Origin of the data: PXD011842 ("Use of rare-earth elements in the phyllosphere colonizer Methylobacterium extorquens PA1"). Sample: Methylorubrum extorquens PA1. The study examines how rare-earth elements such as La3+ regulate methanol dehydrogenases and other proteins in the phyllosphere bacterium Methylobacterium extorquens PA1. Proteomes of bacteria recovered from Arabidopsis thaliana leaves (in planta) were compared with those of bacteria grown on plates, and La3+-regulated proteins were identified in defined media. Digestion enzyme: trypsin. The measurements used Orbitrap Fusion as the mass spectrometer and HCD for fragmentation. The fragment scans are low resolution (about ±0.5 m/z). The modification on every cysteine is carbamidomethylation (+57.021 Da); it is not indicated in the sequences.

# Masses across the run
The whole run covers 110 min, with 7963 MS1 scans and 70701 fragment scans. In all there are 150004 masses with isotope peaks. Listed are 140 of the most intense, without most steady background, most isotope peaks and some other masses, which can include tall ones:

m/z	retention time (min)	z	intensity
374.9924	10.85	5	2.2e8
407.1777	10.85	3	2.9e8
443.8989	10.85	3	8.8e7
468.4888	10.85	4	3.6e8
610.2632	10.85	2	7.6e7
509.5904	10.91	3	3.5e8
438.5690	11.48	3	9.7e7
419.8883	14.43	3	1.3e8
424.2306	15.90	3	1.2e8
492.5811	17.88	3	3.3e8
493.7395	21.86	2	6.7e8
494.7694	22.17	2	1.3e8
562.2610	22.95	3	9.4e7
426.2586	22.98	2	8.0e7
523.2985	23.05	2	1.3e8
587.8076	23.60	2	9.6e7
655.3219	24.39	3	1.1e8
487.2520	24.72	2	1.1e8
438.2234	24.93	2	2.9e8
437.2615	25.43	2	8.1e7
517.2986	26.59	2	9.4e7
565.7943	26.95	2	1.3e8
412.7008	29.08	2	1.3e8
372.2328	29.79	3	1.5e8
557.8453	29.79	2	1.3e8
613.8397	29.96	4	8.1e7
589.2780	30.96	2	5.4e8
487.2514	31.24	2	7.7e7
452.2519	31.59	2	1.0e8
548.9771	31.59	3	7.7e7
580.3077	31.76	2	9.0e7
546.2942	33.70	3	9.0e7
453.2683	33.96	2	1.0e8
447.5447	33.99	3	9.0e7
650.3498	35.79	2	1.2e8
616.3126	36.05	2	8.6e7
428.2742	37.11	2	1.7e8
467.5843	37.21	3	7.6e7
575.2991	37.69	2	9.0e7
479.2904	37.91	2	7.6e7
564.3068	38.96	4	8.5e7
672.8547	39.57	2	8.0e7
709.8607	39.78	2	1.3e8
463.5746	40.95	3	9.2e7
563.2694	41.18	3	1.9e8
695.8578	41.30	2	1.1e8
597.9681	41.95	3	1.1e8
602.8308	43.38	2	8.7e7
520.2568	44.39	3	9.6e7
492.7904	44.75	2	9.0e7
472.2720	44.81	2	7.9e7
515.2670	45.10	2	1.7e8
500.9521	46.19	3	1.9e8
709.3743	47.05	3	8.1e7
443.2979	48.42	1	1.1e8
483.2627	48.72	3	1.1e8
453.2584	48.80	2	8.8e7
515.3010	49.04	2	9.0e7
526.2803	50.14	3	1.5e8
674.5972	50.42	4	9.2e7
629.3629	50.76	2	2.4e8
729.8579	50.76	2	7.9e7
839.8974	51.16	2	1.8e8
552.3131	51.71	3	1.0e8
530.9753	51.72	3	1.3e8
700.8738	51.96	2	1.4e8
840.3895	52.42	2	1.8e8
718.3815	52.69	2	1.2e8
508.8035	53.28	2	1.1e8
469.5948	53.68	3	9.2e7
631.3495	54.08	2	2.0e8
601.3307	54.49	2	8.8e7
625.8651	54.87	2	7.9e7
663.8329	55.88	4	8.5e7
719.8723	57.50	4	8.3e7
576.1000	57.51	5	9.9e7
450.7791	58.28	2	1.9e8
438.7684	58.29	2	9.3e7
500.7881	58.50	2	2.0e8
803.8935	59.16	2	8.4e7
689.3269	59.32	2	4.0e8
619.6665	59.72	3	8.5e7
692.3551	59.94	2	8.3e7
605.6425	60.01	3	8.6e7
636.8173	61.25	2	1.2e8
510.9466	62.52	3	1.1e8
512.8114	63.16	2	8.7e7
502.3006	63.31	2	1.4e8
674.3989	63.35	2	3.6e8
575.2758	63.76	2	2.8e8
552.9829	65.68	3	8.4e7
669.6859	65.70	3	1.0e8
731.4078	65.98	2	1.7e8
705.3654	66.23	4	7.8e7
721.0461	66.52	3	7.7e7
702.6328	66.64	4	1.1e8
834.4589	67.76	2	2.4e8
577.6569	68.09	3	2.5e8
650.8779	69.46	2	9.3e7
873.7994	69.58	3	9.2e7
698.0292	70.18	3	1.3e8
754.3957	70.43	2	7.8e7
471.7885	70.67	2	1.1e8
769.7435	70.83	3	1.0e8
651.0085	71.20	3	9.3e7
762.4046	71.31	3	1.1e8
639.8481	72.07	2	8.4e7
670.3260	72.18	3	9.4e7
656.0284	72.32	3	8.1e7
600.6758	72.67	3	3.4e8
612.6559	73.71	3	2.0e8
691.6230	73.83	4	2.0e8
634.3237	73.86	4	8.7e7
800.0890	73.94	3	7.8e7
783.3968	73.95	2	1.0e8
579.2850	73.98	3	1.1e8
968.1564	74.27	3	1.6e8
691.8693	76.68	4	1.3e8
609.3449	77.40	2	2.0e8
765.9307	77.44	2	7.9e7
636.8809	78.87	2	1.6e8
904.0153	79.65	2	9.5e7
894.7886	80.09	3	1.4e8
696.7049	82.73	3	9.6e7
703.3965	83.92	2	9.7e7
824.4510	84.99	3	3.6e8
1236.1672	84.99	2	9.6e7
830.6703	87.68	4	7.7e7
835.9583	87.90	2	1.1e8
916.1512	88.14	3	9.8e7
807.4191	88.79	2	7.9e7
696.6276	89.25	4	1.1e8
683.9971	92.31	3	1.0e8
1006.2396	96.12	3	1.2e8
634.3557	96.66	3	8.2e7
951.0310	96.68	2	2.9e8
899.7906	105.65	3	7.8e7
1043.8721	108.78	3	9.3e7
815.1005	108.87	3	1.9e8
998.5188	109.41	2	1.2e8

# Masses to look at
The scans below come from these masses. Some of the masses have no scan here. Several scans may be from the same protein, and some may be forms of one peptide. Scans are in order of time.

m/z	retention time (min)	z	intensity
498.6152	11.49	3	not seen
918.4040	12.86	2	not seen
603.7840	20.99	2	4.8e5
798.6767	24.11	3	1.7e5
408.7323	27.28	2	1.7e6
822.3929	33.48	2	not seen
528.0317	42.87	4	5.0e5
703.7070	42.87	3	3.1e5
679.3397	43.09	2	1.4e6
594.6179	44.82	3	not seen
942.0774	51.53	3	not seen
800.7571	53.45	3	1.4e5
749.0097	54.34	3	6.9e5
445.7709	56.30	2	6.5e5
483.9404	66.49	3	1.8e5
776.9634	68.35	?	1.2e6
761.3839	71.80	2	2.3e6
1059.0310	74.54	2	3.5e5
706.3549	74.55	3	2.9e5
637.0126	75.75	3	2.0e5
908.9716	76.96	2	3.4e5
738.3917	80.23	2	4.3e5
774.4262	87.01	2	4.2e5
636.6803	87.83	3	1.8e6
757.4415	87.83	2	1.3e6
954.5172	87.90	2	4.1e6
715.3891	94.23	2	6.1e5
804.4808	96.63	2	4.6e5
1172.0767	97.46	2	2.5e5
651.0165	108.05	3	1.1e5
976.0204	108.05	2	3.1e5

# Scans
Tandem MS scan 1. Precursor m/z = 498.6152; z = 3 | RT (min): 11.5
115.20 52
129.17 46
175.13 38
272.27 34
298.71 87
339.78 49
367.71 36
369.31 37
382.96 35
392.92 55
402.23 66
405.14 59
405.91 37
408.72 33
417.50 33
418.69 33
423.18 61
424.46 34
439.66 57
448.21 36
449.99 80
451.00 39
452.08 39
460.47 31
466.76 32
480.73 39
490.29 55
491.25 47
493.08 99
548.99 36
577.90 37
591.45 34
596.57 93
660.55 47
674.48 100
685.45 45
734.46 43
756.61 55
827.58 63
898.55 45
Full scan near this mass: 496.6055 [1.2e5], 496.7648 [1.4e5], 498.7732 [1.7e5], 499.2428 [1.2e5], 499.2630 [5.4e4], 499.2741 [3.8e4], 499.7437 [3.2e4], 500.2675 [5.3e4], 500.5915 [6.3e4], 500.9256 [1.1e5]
Best hit: RLQASEAAAPPARR
Confidence: 0.99
Identified fragments: {"493.08": "prec-H2O^3+", "596.57": "y5", "449.99": "b9^2+", "402.23": "y3", "827.58": "b8", "756.61": "b7", "660.55": "b13^2+", "129.17": "a1", "898.55": "b9", "685.45": "b6", "175.13": "y1", "548.99": "y11^2+"}

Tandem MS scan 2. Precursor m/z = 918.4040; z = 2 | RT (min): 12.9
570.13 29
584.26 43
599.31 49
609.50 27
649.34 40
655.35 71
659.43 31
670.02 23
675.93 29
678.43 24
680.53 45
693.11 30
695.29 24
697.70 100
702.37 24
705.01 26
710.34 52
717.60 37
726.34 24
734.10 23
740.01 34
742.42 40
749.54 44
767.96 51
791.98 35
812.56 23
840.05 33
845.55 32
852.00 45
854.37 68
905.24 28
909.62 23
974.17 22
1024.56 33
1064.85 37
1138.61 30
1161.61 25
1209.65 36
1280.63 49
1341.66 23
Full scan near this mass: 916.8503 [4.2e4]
Best hit: unidentified

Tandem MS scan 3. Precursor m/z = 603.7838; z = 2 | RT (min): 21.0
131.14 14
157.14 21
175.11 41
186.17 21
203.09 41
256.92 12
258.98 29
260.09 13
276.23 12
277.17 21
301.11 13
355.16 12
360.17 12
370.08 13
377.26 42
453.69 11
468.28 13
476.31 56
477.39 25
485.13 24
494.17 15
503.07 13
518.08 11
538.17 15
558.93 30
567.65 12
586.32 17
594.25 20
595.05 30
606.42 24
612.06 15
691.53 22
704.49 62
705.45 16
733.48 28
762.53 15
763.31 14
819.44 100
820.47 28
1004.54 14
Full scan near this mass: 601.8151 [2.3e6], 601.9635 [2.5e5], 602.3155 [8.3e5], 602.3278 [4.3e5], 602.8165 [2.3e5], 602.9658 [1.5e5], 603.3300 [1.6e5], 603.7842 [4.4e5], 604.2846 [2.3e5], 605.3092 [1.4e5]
Best hit: SDGQDVEVTTR
Confidence: 0.99
Identified fragments: {"819.44": "y7", "704.49": "y6", "476.31": "y4", "377.26": "y3", "175.11": "y1 or a2", "203.09": "b2", "595.05": "prec-H2O^2+", "820.47": "y7 isotope", "477.39": "y4 isotope", "485.13": "b5-H2O", "157.14": "y1-H2O", "705.45": "y6 isotope", "1004.54": "y9", "503.07": "b5 or y9^2+", "370.08": "b4-H2O", "260.09": "b3", "276.23": "y2", "360.17": "a4 or y3-NH3"}

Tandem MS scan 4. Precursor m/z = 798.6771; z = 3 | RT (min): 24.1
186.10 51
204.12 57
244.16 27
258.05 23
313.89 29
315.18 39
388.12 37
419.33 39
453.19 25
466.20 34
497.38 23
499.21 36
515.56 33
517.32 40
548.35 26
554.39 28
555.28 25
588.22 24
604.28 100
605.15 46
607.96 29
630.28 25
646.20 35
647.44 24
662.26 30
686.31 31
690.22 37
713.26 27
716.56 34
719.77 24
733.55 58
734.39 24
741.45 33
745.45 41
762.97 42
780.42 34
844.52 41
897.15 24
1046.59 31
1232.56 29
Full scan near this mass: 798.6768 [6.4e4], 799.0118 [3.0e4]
Best hit: no reliable match

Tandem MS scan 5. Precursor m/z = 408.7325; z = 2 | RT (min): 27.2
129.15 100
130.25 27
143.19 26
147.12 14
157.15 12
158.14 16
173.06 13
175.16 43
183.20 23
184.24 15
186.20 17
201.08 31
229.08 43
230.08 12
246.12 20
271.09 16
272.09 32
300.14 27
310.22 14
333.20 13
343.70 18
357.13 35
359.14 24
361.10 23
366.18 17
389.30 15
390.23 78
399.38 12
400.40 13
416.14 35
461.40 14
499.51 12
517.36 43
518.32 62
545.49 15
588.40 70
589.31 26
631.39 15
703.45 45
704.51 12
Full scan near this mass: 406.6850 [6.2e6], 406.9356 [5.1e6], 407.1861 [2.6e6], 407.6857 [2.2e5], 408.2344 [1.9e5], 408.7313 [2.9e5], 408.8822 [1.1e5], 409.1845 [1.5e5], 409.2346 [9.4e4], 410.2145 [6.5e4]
Best hit: IDATGAIR
Confidence: 0.99
Identified fragments: {"588.40": "y6", "703.45": "y7", "175.16": "y1", "229.08": "b2", "517.36": "y5", "416.14": "y4", "272.09": "a3", "201.08": "a2", "300.14": "b3", "589.31": "y6 isotope", "359.14": "y3", "158.14": "y1-NH3", "157.15": "y1-H2O", "704.51": "y7 isotope"}

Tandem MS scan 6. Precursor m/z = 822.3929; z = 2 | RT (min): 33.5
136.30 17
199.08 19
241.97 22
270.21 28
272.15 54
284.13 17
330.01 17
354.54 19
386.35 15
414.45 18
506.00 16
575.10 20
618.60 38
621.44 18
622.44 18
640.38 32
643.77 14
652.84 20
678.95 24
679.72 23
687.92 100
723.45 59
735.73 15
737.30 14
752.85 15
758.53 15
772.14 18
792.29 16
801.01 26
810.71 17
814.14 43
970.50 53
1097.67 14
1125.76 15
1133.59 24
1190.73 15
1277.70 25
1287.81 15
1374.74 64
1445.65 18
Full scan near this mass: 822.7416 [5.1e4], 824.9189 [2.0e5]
Best hit: not identified

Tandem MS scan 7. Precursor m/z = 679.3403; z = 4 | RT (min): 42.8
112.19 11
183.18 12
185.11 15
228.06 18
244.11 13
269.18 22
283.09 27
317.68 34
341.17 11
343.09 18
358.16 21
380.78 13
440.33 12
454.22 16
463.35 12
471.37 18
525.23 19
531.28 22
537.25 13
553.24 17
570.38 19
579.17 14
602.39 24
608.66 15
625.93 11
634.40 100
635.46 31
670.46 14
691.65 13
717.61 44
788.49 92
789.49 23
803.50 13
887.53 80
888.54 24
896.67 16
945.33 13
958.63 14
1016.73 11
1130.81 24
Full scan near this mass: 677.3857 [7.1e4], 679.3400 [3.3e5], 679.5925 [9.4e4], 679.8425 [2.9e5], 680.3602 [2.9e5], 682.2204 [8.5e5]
Best hit: no reliable match

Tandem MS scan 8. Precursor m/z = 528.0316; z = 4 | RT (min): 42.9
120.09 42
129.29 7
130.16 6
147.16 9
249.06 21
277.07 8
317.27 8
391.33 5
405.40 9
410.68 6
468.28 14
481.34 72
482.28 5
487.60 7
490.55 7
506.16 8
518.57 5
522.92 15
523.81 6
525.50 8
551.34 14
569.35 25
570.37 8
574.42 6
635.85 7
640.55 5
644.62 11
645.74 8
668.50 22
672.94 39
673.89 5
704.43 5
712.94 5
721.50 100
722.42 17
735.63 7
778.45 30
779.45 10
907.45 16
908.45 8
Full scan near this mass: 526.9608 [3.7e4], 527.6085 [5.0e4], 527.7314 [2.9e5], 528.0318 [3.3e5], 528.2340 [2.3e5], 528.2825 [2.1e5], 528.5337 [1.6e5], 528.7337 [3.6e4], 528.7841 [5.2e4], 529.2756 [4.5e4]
Best hit: RVPDTVPGGADETEVAALRR
Confidence: 0.90
Identified fragments: {"721.50": "y14^2+", "481.34": "y14^3+", "672.94": "y13^2+", "569.35": "b5", "668.50": "b6", "522.92": "y9^2+", "468.28": "b4", "551.34": "b5-H2O", "644.62": "y12^2+", "570.37": "b5 isotope"}

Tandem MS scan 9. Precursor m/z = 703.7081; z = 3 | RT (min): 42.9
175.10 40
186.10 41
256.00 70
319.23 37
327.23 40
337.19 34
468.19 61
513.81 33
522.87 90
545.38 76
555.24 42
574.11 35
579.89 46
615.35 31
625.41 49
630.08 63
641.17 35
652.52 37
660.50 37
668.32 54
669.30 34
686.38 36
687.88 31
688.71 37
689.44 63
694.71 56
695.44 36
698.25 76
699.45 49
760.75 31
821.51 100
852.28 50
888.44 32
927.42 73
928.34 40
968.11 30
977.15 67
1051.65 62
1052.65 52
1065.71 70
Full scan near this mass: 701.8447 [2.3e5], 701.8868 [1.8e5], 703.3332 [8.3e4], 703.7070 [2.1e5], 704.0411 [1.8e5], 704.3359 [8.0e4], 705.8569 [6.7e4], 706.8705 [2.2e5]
Best hit: RVPDTVPGGADETEVAALRR
Confidence: 0.90
Identified fragments: {"821.51": "y16^2+", "927.42": "y18^2+", "977.15": "y19^2+", "468.19": "b4", "668.32": "b6", "175.10": "y1", "968.11": "b19^2+"}

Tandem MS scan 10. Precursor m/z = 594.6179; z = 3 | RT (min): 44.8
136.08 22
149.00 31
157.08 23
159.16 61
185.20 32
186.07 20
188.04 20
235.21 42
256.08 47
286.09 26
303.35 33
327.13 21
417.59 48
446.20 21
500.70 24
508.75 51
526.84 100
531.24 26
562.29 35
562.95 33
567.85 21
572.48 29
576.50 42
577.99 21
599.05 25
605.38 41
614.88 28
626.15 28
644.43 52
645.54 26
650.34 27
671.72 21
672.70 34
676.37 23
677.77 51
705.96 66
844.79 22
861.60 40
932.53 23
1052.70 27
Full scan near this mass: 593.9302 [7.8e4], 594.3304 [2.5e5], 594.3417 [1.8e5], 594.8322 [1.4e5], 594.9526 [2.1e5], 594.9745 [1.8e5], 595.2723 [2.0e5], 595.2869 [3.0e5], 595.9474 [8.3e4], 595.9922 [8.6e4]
Best hit: AGLWCAAPENHEALSR
Confidence: 0.90
Identified fragments: {"526.84": "y9^2+", "159.16": "immonium W", "677.77": "y12^2+", "562.29": "y10^2+", "1052.70": "y9", "157.08": "y1-H2O", "446.20": "y4", "188.04": "y3^2+"}

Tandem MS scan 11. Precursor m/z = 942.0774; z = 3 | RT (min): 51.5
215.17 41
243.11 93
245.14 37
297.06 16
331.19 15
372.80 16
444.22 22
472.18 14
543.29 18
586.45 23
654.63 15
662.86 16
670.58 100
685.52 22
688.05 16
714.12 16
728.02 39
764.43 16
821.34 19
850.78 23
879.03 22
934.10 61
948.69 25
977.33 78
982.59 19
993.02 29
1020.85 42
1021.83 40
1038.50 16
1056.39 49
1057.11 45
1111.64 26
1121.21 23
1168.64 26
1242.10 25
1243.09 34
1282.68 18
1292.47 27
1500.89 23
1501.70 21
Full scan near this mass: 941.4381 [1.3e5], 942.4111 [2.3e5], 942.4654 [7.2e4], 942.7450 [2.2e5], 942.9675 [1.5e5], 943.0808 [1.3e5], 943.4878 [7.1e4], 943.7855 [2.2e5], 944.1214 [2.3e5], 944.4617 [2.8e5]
Best hit: IEVDEQASGPQAVSMEDSTSCFHGSR
Confidence: 0.90
Identified fragments: {"243.11": "b2", "977.33": "y18^2+", "1056.39": "y20^2+", "1020.85": "y19^2+", "215.17": "a2", "1242.10": "y23^2+", "948.69": "y17^2+", "586.45": "b5", "850.78": "y7", "1500.89": "y13", "1501.70": "y13 isotope", "1282.68": "y11", "662.86": "b13^2+", "1038.50": "y9"}

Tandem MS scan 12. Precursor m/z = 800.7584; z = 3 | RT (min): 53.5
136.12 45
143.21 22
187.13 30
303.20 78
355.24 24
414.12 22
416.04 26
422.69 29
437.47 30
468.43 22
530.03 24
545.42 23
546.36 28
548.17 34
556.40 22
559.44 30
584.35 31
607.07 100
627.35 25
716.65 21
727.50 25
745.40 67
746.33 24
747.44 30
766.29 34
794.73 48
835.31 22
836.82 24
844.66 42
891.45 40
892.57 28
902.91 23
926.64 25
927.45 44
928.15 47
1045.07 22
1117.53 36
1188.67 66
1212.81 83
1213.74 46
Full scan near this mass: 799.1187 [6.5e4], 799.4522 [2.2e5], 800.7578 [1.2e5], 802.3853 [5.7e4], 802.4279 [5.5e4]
Best hit: RQEVAYSGPEAPGTIVVDIDKR
Confidence: 0.99
Identified fragments: {"607.07": "y11^2+", "1212.81": "y11", "303.20": "y2", "745.40": "y6", "1188.67": "b11", "794.73": "prec-H2O^3+", "1213.74": "y11 isotope", "136.12": "immonium Y", "844.66": "y7", "891.45": "b8", "1117.53": "b10", "584.35": "b5", "559.44": "b10^2+", "747.44": "b6", "422.69": "y7^2+ or y12-H2O^3+", "892.57": "b8 isotope", "926.64": "b18-H2O^2+", "727.50": "y6-H2O", "530.03": "y9^2+", "746.33": "y6 isotope", "143.21": "b2^2+", "414.12": "b3", "556.40": "a5"}

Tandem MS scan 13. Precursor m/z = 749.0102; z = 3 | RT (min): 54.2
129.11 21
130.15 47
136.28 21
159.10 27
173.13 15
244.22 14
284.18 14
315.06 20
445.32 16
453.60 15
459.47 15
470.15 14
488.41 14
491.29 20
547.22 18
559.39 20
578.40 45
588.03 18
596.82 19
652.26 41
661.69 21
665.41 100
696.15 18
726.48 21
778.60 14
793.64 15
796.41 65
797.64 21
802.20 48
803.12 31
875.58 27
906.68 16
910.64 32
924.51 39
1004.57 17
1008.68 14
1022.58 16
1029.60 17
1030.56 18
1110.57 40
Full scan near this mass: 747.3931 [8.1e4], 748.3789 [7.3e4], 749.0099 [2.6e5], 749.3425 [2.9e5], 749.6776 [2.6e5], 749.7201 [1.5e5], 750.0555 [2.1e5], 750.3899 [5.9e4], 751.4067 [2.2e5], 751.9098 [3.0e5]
Best hit: IHGTNEPWSIGEQMSSGCVR
Confidence: 0.99
Identified fragments: {"665.41": "y6", "796.41": "y7", "578.40": "y5", "652.26": "b6 or b12-H2O^2+", "1110.57": "y10", "924.51": "y8", "159.10": "immonium W", "661.69": "b12^2+", "559.39": "b10-H2O^2+", "491.29": "y4", "596.82": "b11^2+", "588.03": "b11-H2O^2+", "1004.57": "b9-H2O", "1022.58": "b9", "906.68": "b17^2+"}

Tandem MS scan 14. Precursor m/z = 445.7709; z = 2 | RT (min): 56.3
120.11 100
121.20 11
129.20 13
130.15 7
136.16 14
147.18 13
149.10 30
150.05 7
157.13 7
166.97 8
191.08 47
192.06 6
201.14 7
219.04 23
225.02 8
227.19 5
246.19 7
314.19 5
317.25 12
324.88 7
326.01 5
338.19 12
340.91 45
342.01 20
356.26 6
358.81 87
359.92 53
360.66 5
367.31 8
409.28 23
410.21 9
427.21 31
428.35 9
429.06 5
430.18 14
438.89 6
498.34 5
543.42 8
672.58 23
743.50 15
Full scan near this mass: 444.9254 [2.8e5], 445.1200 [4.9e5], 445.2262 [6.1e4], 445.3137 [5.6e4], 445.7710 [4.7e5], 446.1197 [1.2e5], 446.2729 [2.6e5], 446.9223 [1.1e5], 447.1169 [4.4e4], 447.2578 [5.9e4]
Best hit: FAELLAVK
Confidence: 0.99
Identified fragments: {"191.08": "a2", "672.58": "y6", "219.04": "b2", "743.50": "y7", "129.20": "y1-H2O", "147.18": "y1", "317.25": "y3", "543.42": "y5", "201.14": "b2-H2O", "246.19": "y2"}

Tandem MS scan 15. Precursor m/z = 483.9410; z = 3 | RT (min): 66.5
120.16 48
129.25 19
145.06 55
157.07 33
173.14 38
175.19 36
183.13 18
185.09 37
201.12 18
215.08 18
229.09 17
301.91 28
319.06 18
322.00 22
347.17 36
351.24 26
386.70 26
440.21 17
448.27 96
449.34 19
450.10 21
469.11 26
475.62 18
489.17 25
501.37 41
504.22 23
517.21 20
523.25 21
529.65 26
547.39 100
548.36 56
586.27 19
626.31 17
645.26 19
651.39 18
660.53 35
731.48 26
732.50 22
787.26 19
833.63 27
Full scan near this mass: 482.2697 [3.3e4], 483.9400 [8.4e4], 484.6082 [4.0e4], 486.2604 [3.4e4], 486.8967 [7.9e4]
Best hit: TAAAFGVTAIVTTAR
Confidence: 0.99
Identified fragments: {"547.39": "y5", "448.27": "y4", "145.06": "a2", "120.16": "immonium F", "173.14": "b2", "175.19": "y1", "347.17": "y3", "660.53": "y6", "157.07": "y1-H2O", "731.48": "y7", "351.24": "b8-H2O^2+", "386.70": "b9-H2O^2+", "449.34": "y4 isotope"}

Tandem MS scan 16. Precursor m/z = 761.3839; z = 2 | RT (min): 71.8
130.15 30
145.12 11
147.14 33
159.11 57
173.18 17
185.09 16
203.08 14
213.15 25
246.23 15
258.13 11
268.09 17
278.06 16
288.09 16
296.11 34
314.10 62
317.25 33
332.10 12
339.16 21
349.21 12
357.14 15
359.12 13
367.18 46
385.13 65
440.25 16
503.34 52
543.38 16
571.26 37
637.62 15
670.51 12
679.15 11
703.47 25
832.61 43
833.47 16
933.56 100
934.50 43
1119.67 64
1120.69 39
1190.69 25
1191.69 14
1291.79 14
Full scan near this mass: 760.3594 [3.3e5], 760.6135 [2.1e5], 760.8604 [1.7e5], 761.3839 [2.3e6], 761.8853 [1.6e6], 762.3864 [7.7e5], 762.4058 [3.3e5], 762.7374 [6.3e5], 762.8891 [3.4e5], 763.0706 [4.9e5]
Best hit: ETTAWTETVWAVK
Confidence: 0.99
Identified fragments: {"933.56": "y8", "385.13": "b4-H2O", "1119.67": "y9", "314.10": "b3-H2O", "159.11": "immonium W", "503.34": "y4", "934.50": "y8 isotope", "832.61": "y7", "1120.69": "y9 isotope", "571.26": "b5-H2O", "317.25": "y3", "147.14": "y1", "130.15": "y1-NH3", "703.47": "y6", "1190.69": "y10", "213.15": "b2-H2O", "833.47": "y7 isotope", "637.62": "y11-H2O^2+", "246.23": "y2", "1191.69": "y10 isotope", "1291.79": "y11", "203.08": "a2", "332.10": "b3"}

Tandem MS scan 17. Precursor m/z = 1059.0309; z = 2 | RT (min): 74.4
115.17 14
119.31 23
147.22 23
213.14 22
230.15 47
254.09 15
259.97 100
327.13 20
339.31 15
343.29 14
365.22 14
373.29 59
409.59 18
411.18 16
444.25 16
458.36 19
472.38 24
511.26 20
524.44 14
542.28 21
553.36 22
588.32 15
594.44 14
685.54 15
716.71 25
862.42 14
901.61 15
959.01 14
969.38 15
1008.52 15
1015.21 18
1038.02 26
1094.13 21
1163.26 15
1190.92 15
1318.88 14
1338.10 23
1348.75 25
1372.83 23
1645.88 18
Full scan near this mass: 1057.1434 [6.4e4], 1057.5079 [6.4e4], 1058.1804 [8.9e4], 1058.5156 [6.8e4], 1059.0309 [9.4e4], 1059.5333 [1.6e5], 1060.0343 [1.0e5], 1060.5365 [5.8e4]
Best hit: VCIVDSAEDLNANSANALLK
Confidence: 0.90
Identified fragments: {"259.97": "b2 or y2", "373.29": "b3 or y3", "716.71": "y7", "472.38": "b4", "147.22": "y1", "1372.83": "y13", "1645.88": "y16", "444.25": "y4 or a4", "901.61": "y9"}

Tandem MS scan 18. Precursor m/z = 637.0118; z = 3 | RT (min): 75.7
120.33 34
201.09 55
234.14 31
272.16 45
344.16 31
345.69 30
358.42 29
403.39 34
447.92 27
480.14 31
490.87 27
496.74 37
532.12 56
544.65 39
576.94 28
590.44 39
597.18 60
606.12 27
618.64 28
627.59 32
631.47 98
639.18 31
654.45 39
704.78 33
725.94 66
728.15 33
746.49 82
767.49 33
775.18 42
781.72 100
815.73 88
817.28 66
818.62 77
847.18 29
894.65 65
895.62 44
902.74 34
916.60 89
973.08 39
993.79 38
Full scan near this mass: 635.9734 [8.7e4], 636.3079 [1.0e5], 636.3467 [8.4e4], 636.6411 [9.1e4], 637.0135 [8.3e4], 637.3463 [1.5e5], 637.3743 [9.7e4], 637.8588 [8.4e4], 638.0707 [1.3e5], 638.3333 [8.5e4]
Best hit: ARIEPVDLVVADVEMPR
Confidence: 0.99
Identified fragments: {"781.72": "b7", "631.47": "y5", "916.60": "y8", "746.49": "y6", "817.28": "y7", "894.65": "b8", "272.16": "y2", "895.62": "b8 isotope", "993.79": "b9", "403.39": "y3", "447.92": "b8^2+"}

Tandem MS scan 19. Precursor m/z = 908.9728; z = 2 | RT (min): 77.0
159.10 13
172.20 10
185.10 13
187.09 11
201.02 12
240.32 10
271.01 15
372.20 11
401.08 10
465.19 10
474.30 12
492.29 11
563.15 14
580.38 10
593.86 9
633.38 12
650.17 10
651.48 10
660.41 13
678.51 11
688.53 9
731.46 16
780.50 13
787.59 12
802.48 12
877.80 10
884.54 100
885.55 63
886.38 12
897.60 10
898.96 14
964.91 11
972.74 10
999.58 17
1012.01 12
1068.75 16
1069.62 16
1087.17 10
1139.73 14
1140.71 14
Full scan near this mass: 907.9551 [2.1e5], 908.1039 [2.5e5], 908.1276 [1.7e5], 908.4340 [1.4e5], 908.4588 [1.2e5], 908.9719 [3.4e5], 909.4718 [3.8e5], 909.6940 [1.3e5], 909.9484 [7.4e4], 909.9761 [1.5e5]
Best hit: ASYGLWAALPGQGAVAER
Confidence: 0.90
Identified fragments: {"884.54": "y9", "885.55": "y9 isotope", "1068.75": "y11", "731.46": "b7-H2O", "1139.73": "y12", "660.41": "b6-H2O", "802.48": "b8-H2O", "787.59": "y8", "474.30": "y4 or b5-H2O", "678.51": "b6", "492.29": "b5"}

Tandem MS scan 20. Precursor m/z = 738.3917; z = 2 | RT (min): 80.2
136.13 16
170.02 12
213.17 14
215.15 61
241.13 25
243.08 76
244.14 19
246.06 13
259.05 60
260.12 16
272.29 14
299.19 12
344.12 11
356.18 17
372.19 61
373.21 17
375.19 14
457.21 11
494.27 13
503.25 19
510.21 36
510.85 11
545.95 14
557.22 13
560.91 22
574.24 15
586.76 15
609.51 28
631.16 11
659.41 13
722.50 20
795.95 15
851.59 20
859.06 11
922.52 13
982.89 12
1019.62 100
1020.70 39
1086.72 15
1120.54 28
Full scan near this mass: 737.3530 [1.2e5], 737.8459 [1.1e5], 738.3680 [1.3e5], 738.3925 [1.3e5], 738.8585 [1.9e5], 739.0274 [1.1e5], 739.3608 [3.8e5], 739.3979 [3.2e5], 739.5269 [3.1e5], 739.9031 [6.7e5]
Best hit: LEITPAEIDAFTR
Confidence: 0.99
Identified fragments: {"1019.62": "y9", "243.08": "b2", "215.15": "a2", "1020.70": "y9 isotope", "510.21": "y9^2+", "609.51": "y5", "1120.54": "y10", "560.91": "y10^2+", "851.59": "y7", "722.50": "y6", "356.18": "b3", "922.52": "y8", "494.27": "y4", "457.21": "b4"}

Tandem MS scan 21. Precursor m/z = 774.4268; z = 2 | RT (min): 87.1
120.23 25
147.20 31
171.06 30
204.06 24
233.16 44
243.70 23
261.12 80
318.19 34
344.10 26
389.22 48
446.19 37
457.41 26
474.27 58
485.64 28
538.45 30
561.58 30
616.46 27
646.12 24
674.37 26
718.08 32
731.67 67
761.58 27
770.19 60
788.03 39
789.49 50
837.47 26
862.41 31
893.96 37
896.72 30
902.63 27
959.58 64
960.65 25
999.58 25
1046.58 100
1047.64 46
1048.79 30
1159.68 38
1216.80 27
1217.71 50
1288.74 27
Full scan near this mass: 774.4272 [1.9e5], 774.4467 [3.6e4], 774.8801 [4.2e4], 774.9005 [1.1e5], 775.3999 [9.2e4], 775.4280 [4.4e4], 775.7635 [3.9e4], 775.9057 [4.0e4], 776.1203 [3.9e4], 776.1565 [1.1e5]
Best hit: LFAGLSGLDLDATVR
Confidence: 0.99
Identified fragments: {"1046.58": "y10", "261.12": "b2", "959.58": "y9", "789.49": "y7", "389.22": "b4", "1047.64": "y10 isotope", "233.16": "a2", "1159.68": "y11", "446.19": "y4", "718.08": "y14^2+", "1216.80": "y12", "902.63": "y8", "674.37": "y6", "960.65": "y9 isotope", "120.23": "immonium F"}

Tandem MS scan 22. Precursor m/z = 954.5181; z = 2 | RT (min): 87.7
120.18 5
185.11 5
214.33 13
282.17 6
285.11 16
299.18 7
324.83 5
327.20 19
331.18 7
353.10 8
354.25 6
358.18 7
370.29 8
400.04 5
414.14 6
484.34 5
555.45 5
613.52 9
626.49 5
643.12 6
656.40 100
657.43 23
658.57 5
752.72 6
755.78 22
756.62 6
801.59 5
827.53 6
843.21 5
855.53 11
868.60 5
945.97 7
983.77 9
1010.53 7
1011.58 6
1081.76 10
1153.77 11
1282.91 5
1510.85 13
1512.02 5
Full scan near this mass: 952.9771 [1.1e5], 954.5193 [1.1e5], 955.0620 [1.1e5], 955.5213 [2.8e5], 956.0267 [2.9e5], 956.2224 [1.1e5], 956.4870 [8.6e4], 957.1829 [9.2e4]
Best hit: AAALAPMEGLDLVPPVTSR
Confidence: 0.99
Identified fragments: {"656.40": "y6", "657.43": "y6 isotope", "755.78": "y7 or b8", "327.20": "b4", "1510.85": "y14", "214.33": "b3", "1153.77": "y11 or b12", "983.77": "y9", "370.29": "a5", "299.18": "a4", "1282.91": "y12", "1512.02": "y14 isotope", "868.60": "y8", "626.49": "b7"}

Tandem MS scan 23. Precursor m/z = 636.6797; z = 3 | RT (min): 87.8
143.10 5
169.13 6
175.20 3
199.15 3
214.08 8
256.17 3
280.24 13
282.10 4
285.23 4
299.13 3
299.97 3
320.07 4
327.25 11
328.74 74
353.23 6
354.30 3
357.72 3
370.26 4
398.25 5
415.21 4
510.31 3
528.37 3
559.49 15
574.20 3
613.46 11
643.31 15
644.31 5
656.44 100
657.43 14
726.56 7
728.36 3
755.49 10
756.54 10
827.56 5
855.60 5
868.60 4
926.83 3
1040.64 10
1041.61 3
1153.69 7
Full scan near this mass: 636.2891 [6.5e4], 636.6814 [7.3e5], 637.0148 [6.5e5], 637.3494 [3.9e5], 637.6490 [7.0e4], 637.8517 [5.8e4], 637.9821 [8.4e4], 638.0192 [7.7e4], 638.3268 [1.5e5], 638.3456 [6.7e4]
Same neutral mass as scan 22, in a different charge state and at about the same time. Recurring here: that scan's b3, b4, y6 and y8.
Best hit: AAALAPMEGLDLVPPVTSR
Confidence: 0.99
Identified fragments: {"656.44": "y6", "328.74": "y6^2+", "559.49": "y5", "657.43": "y6 isotope", "280.24": "y5^2+", "327.25": "b4", "1040.64": "b11", "755.49": "y7", "214.08": "b3", "398.25": "b5", "143.10": "b2", "370.26": "a5", "868.60": "y8", "175.20": "y1", "1041.61": "b11 isotope"}

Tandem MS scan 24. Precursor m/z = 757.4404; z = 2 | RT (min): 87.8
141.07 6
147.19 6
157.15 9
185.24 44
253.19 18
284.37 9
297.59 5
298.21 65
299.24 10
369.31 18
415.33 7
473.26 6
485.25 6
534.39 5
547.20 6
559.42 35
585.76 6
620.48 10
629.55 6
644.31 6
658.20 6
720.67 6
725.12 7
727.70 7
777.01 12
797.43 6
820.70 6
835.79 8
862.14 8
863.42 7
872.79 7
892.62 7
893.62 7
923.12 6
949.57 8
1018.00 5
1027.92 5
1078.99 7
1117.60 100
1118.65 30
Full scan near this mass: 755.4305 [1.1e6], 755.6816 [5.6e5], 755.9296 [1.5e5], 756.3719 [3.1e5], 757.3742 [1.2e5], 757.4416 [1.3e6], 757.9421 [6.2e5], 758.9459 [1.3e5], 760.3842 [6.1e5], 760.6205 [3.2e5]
Best hit: LALVPAETVFGGLAR
Confidence: 0.99
Identified fragments: {"1117.60": "y11", "298.21": "b3", "185.24": "b2", "559.42": "y11^2+", "1118.65": "y11 isotope", "369.31": "a4", "620.48": "y6", "157.15": "a2 or y1-H2O", "949.57": "y9", "473.26": "y5", "820.70": "y8"}

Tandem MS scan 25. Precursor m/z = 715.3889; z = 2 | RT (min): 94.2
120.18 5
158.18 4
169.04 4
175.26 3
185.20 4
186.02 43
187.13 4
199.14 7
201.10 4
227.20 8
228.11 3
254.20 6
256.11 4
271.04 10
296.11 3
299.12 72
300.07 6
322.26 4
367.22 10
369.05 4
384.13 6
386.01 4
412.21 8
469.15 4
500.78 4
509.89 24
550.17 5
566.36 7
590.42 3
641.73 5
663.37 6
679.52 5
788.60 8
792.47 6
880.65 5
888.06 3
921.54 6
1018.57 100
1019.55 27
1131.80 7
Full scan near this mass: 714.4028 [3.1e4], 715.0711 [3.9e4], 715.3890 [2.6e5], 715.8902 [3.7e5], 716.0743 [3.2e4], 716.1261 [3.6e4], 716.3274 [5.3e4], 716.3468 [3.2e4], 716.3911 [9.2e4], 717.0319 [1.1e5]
Best hit: ANLLPELEEVFR
Confidence: 0.99
Identified fragments: {"1018.57": "y8", "299.12": "b3", "186.02": "b2", "1019.55": "y8 isotope", "509.89": "y8^2+", "271.04": "a3", "412.21": "b4", "566.36": "y9^2+", "1131.80": "y9", "921.54": "y7", "792.47": "y6", "880.65": "b8", "120.18": "immonium F", "679.52": "y5", "550.17": "y4", "169.04": "b2-NH3", "322.26": "y2", "175.26": "y1"}

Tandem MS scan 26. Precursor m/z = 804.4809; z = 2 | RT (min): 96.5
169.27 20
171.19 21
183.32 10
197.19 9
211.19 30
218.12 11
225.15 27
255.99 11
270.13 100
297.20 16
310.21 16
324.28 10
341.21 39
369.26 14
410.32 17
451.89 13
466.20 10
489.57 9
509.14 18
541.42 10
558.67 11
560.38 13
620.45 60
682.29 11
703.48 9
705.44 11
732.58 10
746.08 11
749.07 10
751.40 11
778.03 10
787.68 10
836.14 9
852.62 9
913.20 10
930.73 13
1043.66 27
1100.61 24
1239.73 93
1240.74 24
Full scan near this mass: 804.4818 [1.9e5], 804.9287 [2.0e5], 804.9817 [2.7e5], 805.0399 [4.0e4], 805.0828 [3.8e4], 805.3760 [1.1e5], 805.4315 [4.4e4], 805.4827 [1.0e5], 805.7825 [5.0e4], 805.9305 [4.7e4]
Best hit: IGVVPVINLEWIQK
Confidence: 0.99
Identified fragments: {"270.13": "b3", "1239.73": "y10", "620.45": "y10^2+", "341.21": "a4", "1043.66": "y8", "1240.74": "y10 isotope", "171.19": "b2", "369.26": "b4", "466.20": "b5 or y7^2+", "703.48": "y5"}

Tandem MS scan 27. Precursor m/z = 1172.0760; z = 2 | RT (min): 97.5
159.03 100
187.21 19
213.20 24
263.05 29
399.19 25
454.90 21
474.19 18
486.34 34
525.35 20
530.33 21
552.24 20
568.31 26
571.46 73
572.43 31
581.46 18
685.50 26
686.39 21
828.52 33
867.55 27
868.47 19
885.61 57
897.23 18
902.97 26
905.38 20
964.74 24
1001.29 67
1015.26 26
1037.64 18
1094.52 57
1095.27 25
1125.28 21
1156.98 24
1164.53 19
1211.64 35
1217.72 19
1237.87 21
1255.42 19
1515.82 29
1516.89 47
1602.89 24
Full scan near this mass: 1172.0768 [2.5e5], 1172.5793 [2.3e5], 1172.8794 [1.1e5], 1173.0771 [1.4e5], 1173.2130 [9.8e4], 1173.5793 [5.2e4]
Best hit: GVWPDWSPTTTMVSLNPGIER
Confidence: 0.90
Identified fragments: {"159.03": "immonium W", "571.46": "y5", "1001.29": "y18^2+", "885.61": "y8", "1094.52": "y19^2+", "828.52": "b7", "572.43": "y5 isotope", "1515.82": "y14", "867.55": "y8-H2O", "685.50": "y6", "1602.89": "y15", "868.47": "y8-H2O isotope", "474.19": "y4"}

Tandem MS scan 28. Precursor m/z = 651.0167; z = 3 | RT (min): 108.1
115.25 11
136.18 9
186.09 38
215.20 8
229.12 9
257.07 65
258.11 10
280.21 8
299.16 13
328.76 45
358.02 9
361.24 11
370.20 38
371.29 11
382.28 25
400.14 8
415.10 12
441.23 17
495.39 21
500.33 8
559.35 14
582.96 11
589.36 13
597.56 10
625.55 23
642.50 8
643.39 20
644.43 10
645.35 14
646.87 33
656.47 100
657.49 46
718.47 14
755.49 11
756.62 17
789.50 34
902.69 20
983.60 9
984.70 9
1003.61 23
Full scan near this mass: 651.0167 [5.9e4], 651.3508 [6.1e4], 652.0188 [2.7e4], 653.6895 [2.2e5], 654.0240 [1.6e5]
Relative to scan 22, the neutral mass is about 43.01 Da heavier. Shared peaks include scan 22's y6 and y9. Moved by the same mass: that scan's b3 to 257.07, b4 to 370.20.
Best hit: [+43.0058]-AAALAPMEGLDLVPPVTSR
Confidence: 0.90
Identified fragments: {"656.47": "y6", "257.07": "b3", "657.49": "y6 isotope", "328.76": "y6^2+", "186.09": "b2", "370.20": "b4", "441.23": "b5", "645.35": "prec-H2O^3+", "559.35": "y5", "755.49": "y7", "371.29": "b4 isotope", "983.60": "y9", "229.12": "a3", "280.21": "y5^2+"}

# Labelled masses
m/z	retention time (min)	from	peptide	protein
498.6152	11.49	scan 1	RLQASEAAAPPARR	Glycosyltransferase (A0AAX3WP85)
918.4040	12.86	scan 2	unknown	-
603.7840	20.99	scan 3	SDGQDVEVTTR	Chemotaxis protein CheA (A0A2N9AQA3)
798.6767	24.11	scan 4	unknown	-
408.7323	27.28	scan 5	IDATGAIR	rlmB
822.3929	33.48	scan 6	unknown	-
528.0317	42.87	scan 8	RVPDTVPGGADETEVAALRR	a variant or close relative of Chemotaxis protein CheA (A0A2N9AQA3)
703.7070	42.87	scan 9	RVPDTVPGGADETEVAALRR	a variant or close relative of Chemotaxis protein CheA (A0A2N9AQA3)
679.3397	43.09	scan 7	unknown	-
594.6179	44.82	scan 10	AGLWCAAPENHEALSR	Putative nitrate transporter component, nrtA (A0A2N9AJ77)
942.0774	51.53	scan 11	IEVDEQASGPQAVSMEDSTSCFHGSR	Putative molybdopterin oxidoreductase (A0A2N9APY1)
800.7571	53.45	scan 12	RQEVAYSGPEAPGTIVVDIDKR	L,D-TPase catalytic domain-containing protein (A0A1S1P8K8)
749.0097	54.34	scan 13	IHGTNEPWSIGEQMSSGCVR	L,D-TPase catalytic domain-containing protein (A0A1S1P8K8)
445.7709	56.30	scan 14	FAELLAVK	a variant or close relative of coaBC
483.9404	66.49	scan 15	TAAAFGVTAIVTTAR	rlmB
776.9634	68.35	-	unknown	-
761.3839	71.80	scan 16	ETTAWTETVWAVK	carA
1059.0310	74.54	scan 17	VCIVDSAEDLNANSANALLK	DNA polymerase III subunit delta (A0AAX3WCV5)
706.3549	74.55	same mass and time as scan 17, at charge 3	VCIVDSAEDLNANSANALLK	DNA polymerase III subunit delta (A0AAX3WCV5)
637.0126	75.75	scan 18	ARIEPVDLVVADVEMPR	Chemotaxis protein CheA (A0A2N9AQA3)
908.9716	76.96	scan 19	ASYGLWAALPGQGAVAER	Chemotaxis protein CheA (A0A2N9AQA3)
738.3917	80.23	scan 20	LEITPAEIDAFTR	Glycosyltransferase (A0AAX3WP85)
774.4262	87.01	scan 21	LFAGLSGLDLDATVR	Putative nitrate transporter component, nrtA (A0A2N9AJ77)
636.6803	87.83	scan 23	AAALAPMEGLDLVPPVTSR	carA
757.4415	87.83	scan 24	LALVPAETVFGGLAR	Chemotaxis protein CheA (A0A2N9AQA3)
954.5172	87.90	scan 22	AAALAPMEGLDLVPPVTSR	carA
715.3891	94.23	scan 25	ANLLPELEEVFR	prk
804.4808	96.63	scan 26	IGVVPVINLEWIQK	prk
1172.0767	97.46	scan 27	GVWPDWSPTTTMVSLNPGIER	L,D-TPase catalytic domain-containing protein (A0A1S1P8K8)
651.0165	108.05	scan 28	[+43.0058]-AAALAPMEGLDLVPPVTSR	carA
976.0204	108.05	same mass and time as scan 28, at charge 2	[+43.0058]-AAALAPMEGLDLVPPVTSR	carA

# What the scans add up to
- Scans 1 and 20: 2 peptides of Glycosyltransferase (KEC54_12550, A0AAX3WP85, Methylorubrum extorquens). These scans cover residues 214-227 and 496-508 of its 1056 residues.
- Scans 3, 8, 9, 18, 19 and 24: 5 peptides of Chemotaxis protein CheA (TK0001_2943, A0A2N9AQA3, Methylorubrum extorquens) or of its close relatives.
- Scans 5 and 15: 2 peptides of 23S rRNA (Guanosine(2251)-2'-O)-methyltransferase RlmB (rlmB, A0AAX3WI13, Methylorubrum extorquens). These scans cover residues 137-151 and 238-245 of its 268 residues.
- Scans 10 and 21: 2 peptides of Putative nitrate transporter component, nrtA (TK0001_0815, A0A2N9AJ77, Methylorubrum extorquens). These scans cover residues 144-158 and 233-248 of its 338 residues.
- Scans 12, 13 and 27: 3 peptides of L,D-TPase catalytic domain-containing protein (BK022_05115, A0A1S1P8K8, Methylorubrum extorquens). These scans cover residues 73-94, 129-149 and 177-196 of its 225 residues.
- Scans 16, 22, 23 and 28: 2 peptides of Carbamoyl phosphate synthase small chain (carA, B7KY50, Methylorubrum extorquens). These scans cover residues 181-212 of its 416 residues.
- Scans 25 and 26: 2 peptides of Phosphoribulokinase (prk, A0A2N9AWS9, Methylorubrum extorquens). These scans cover residues 69-80 and 147-160 of its 286 residues.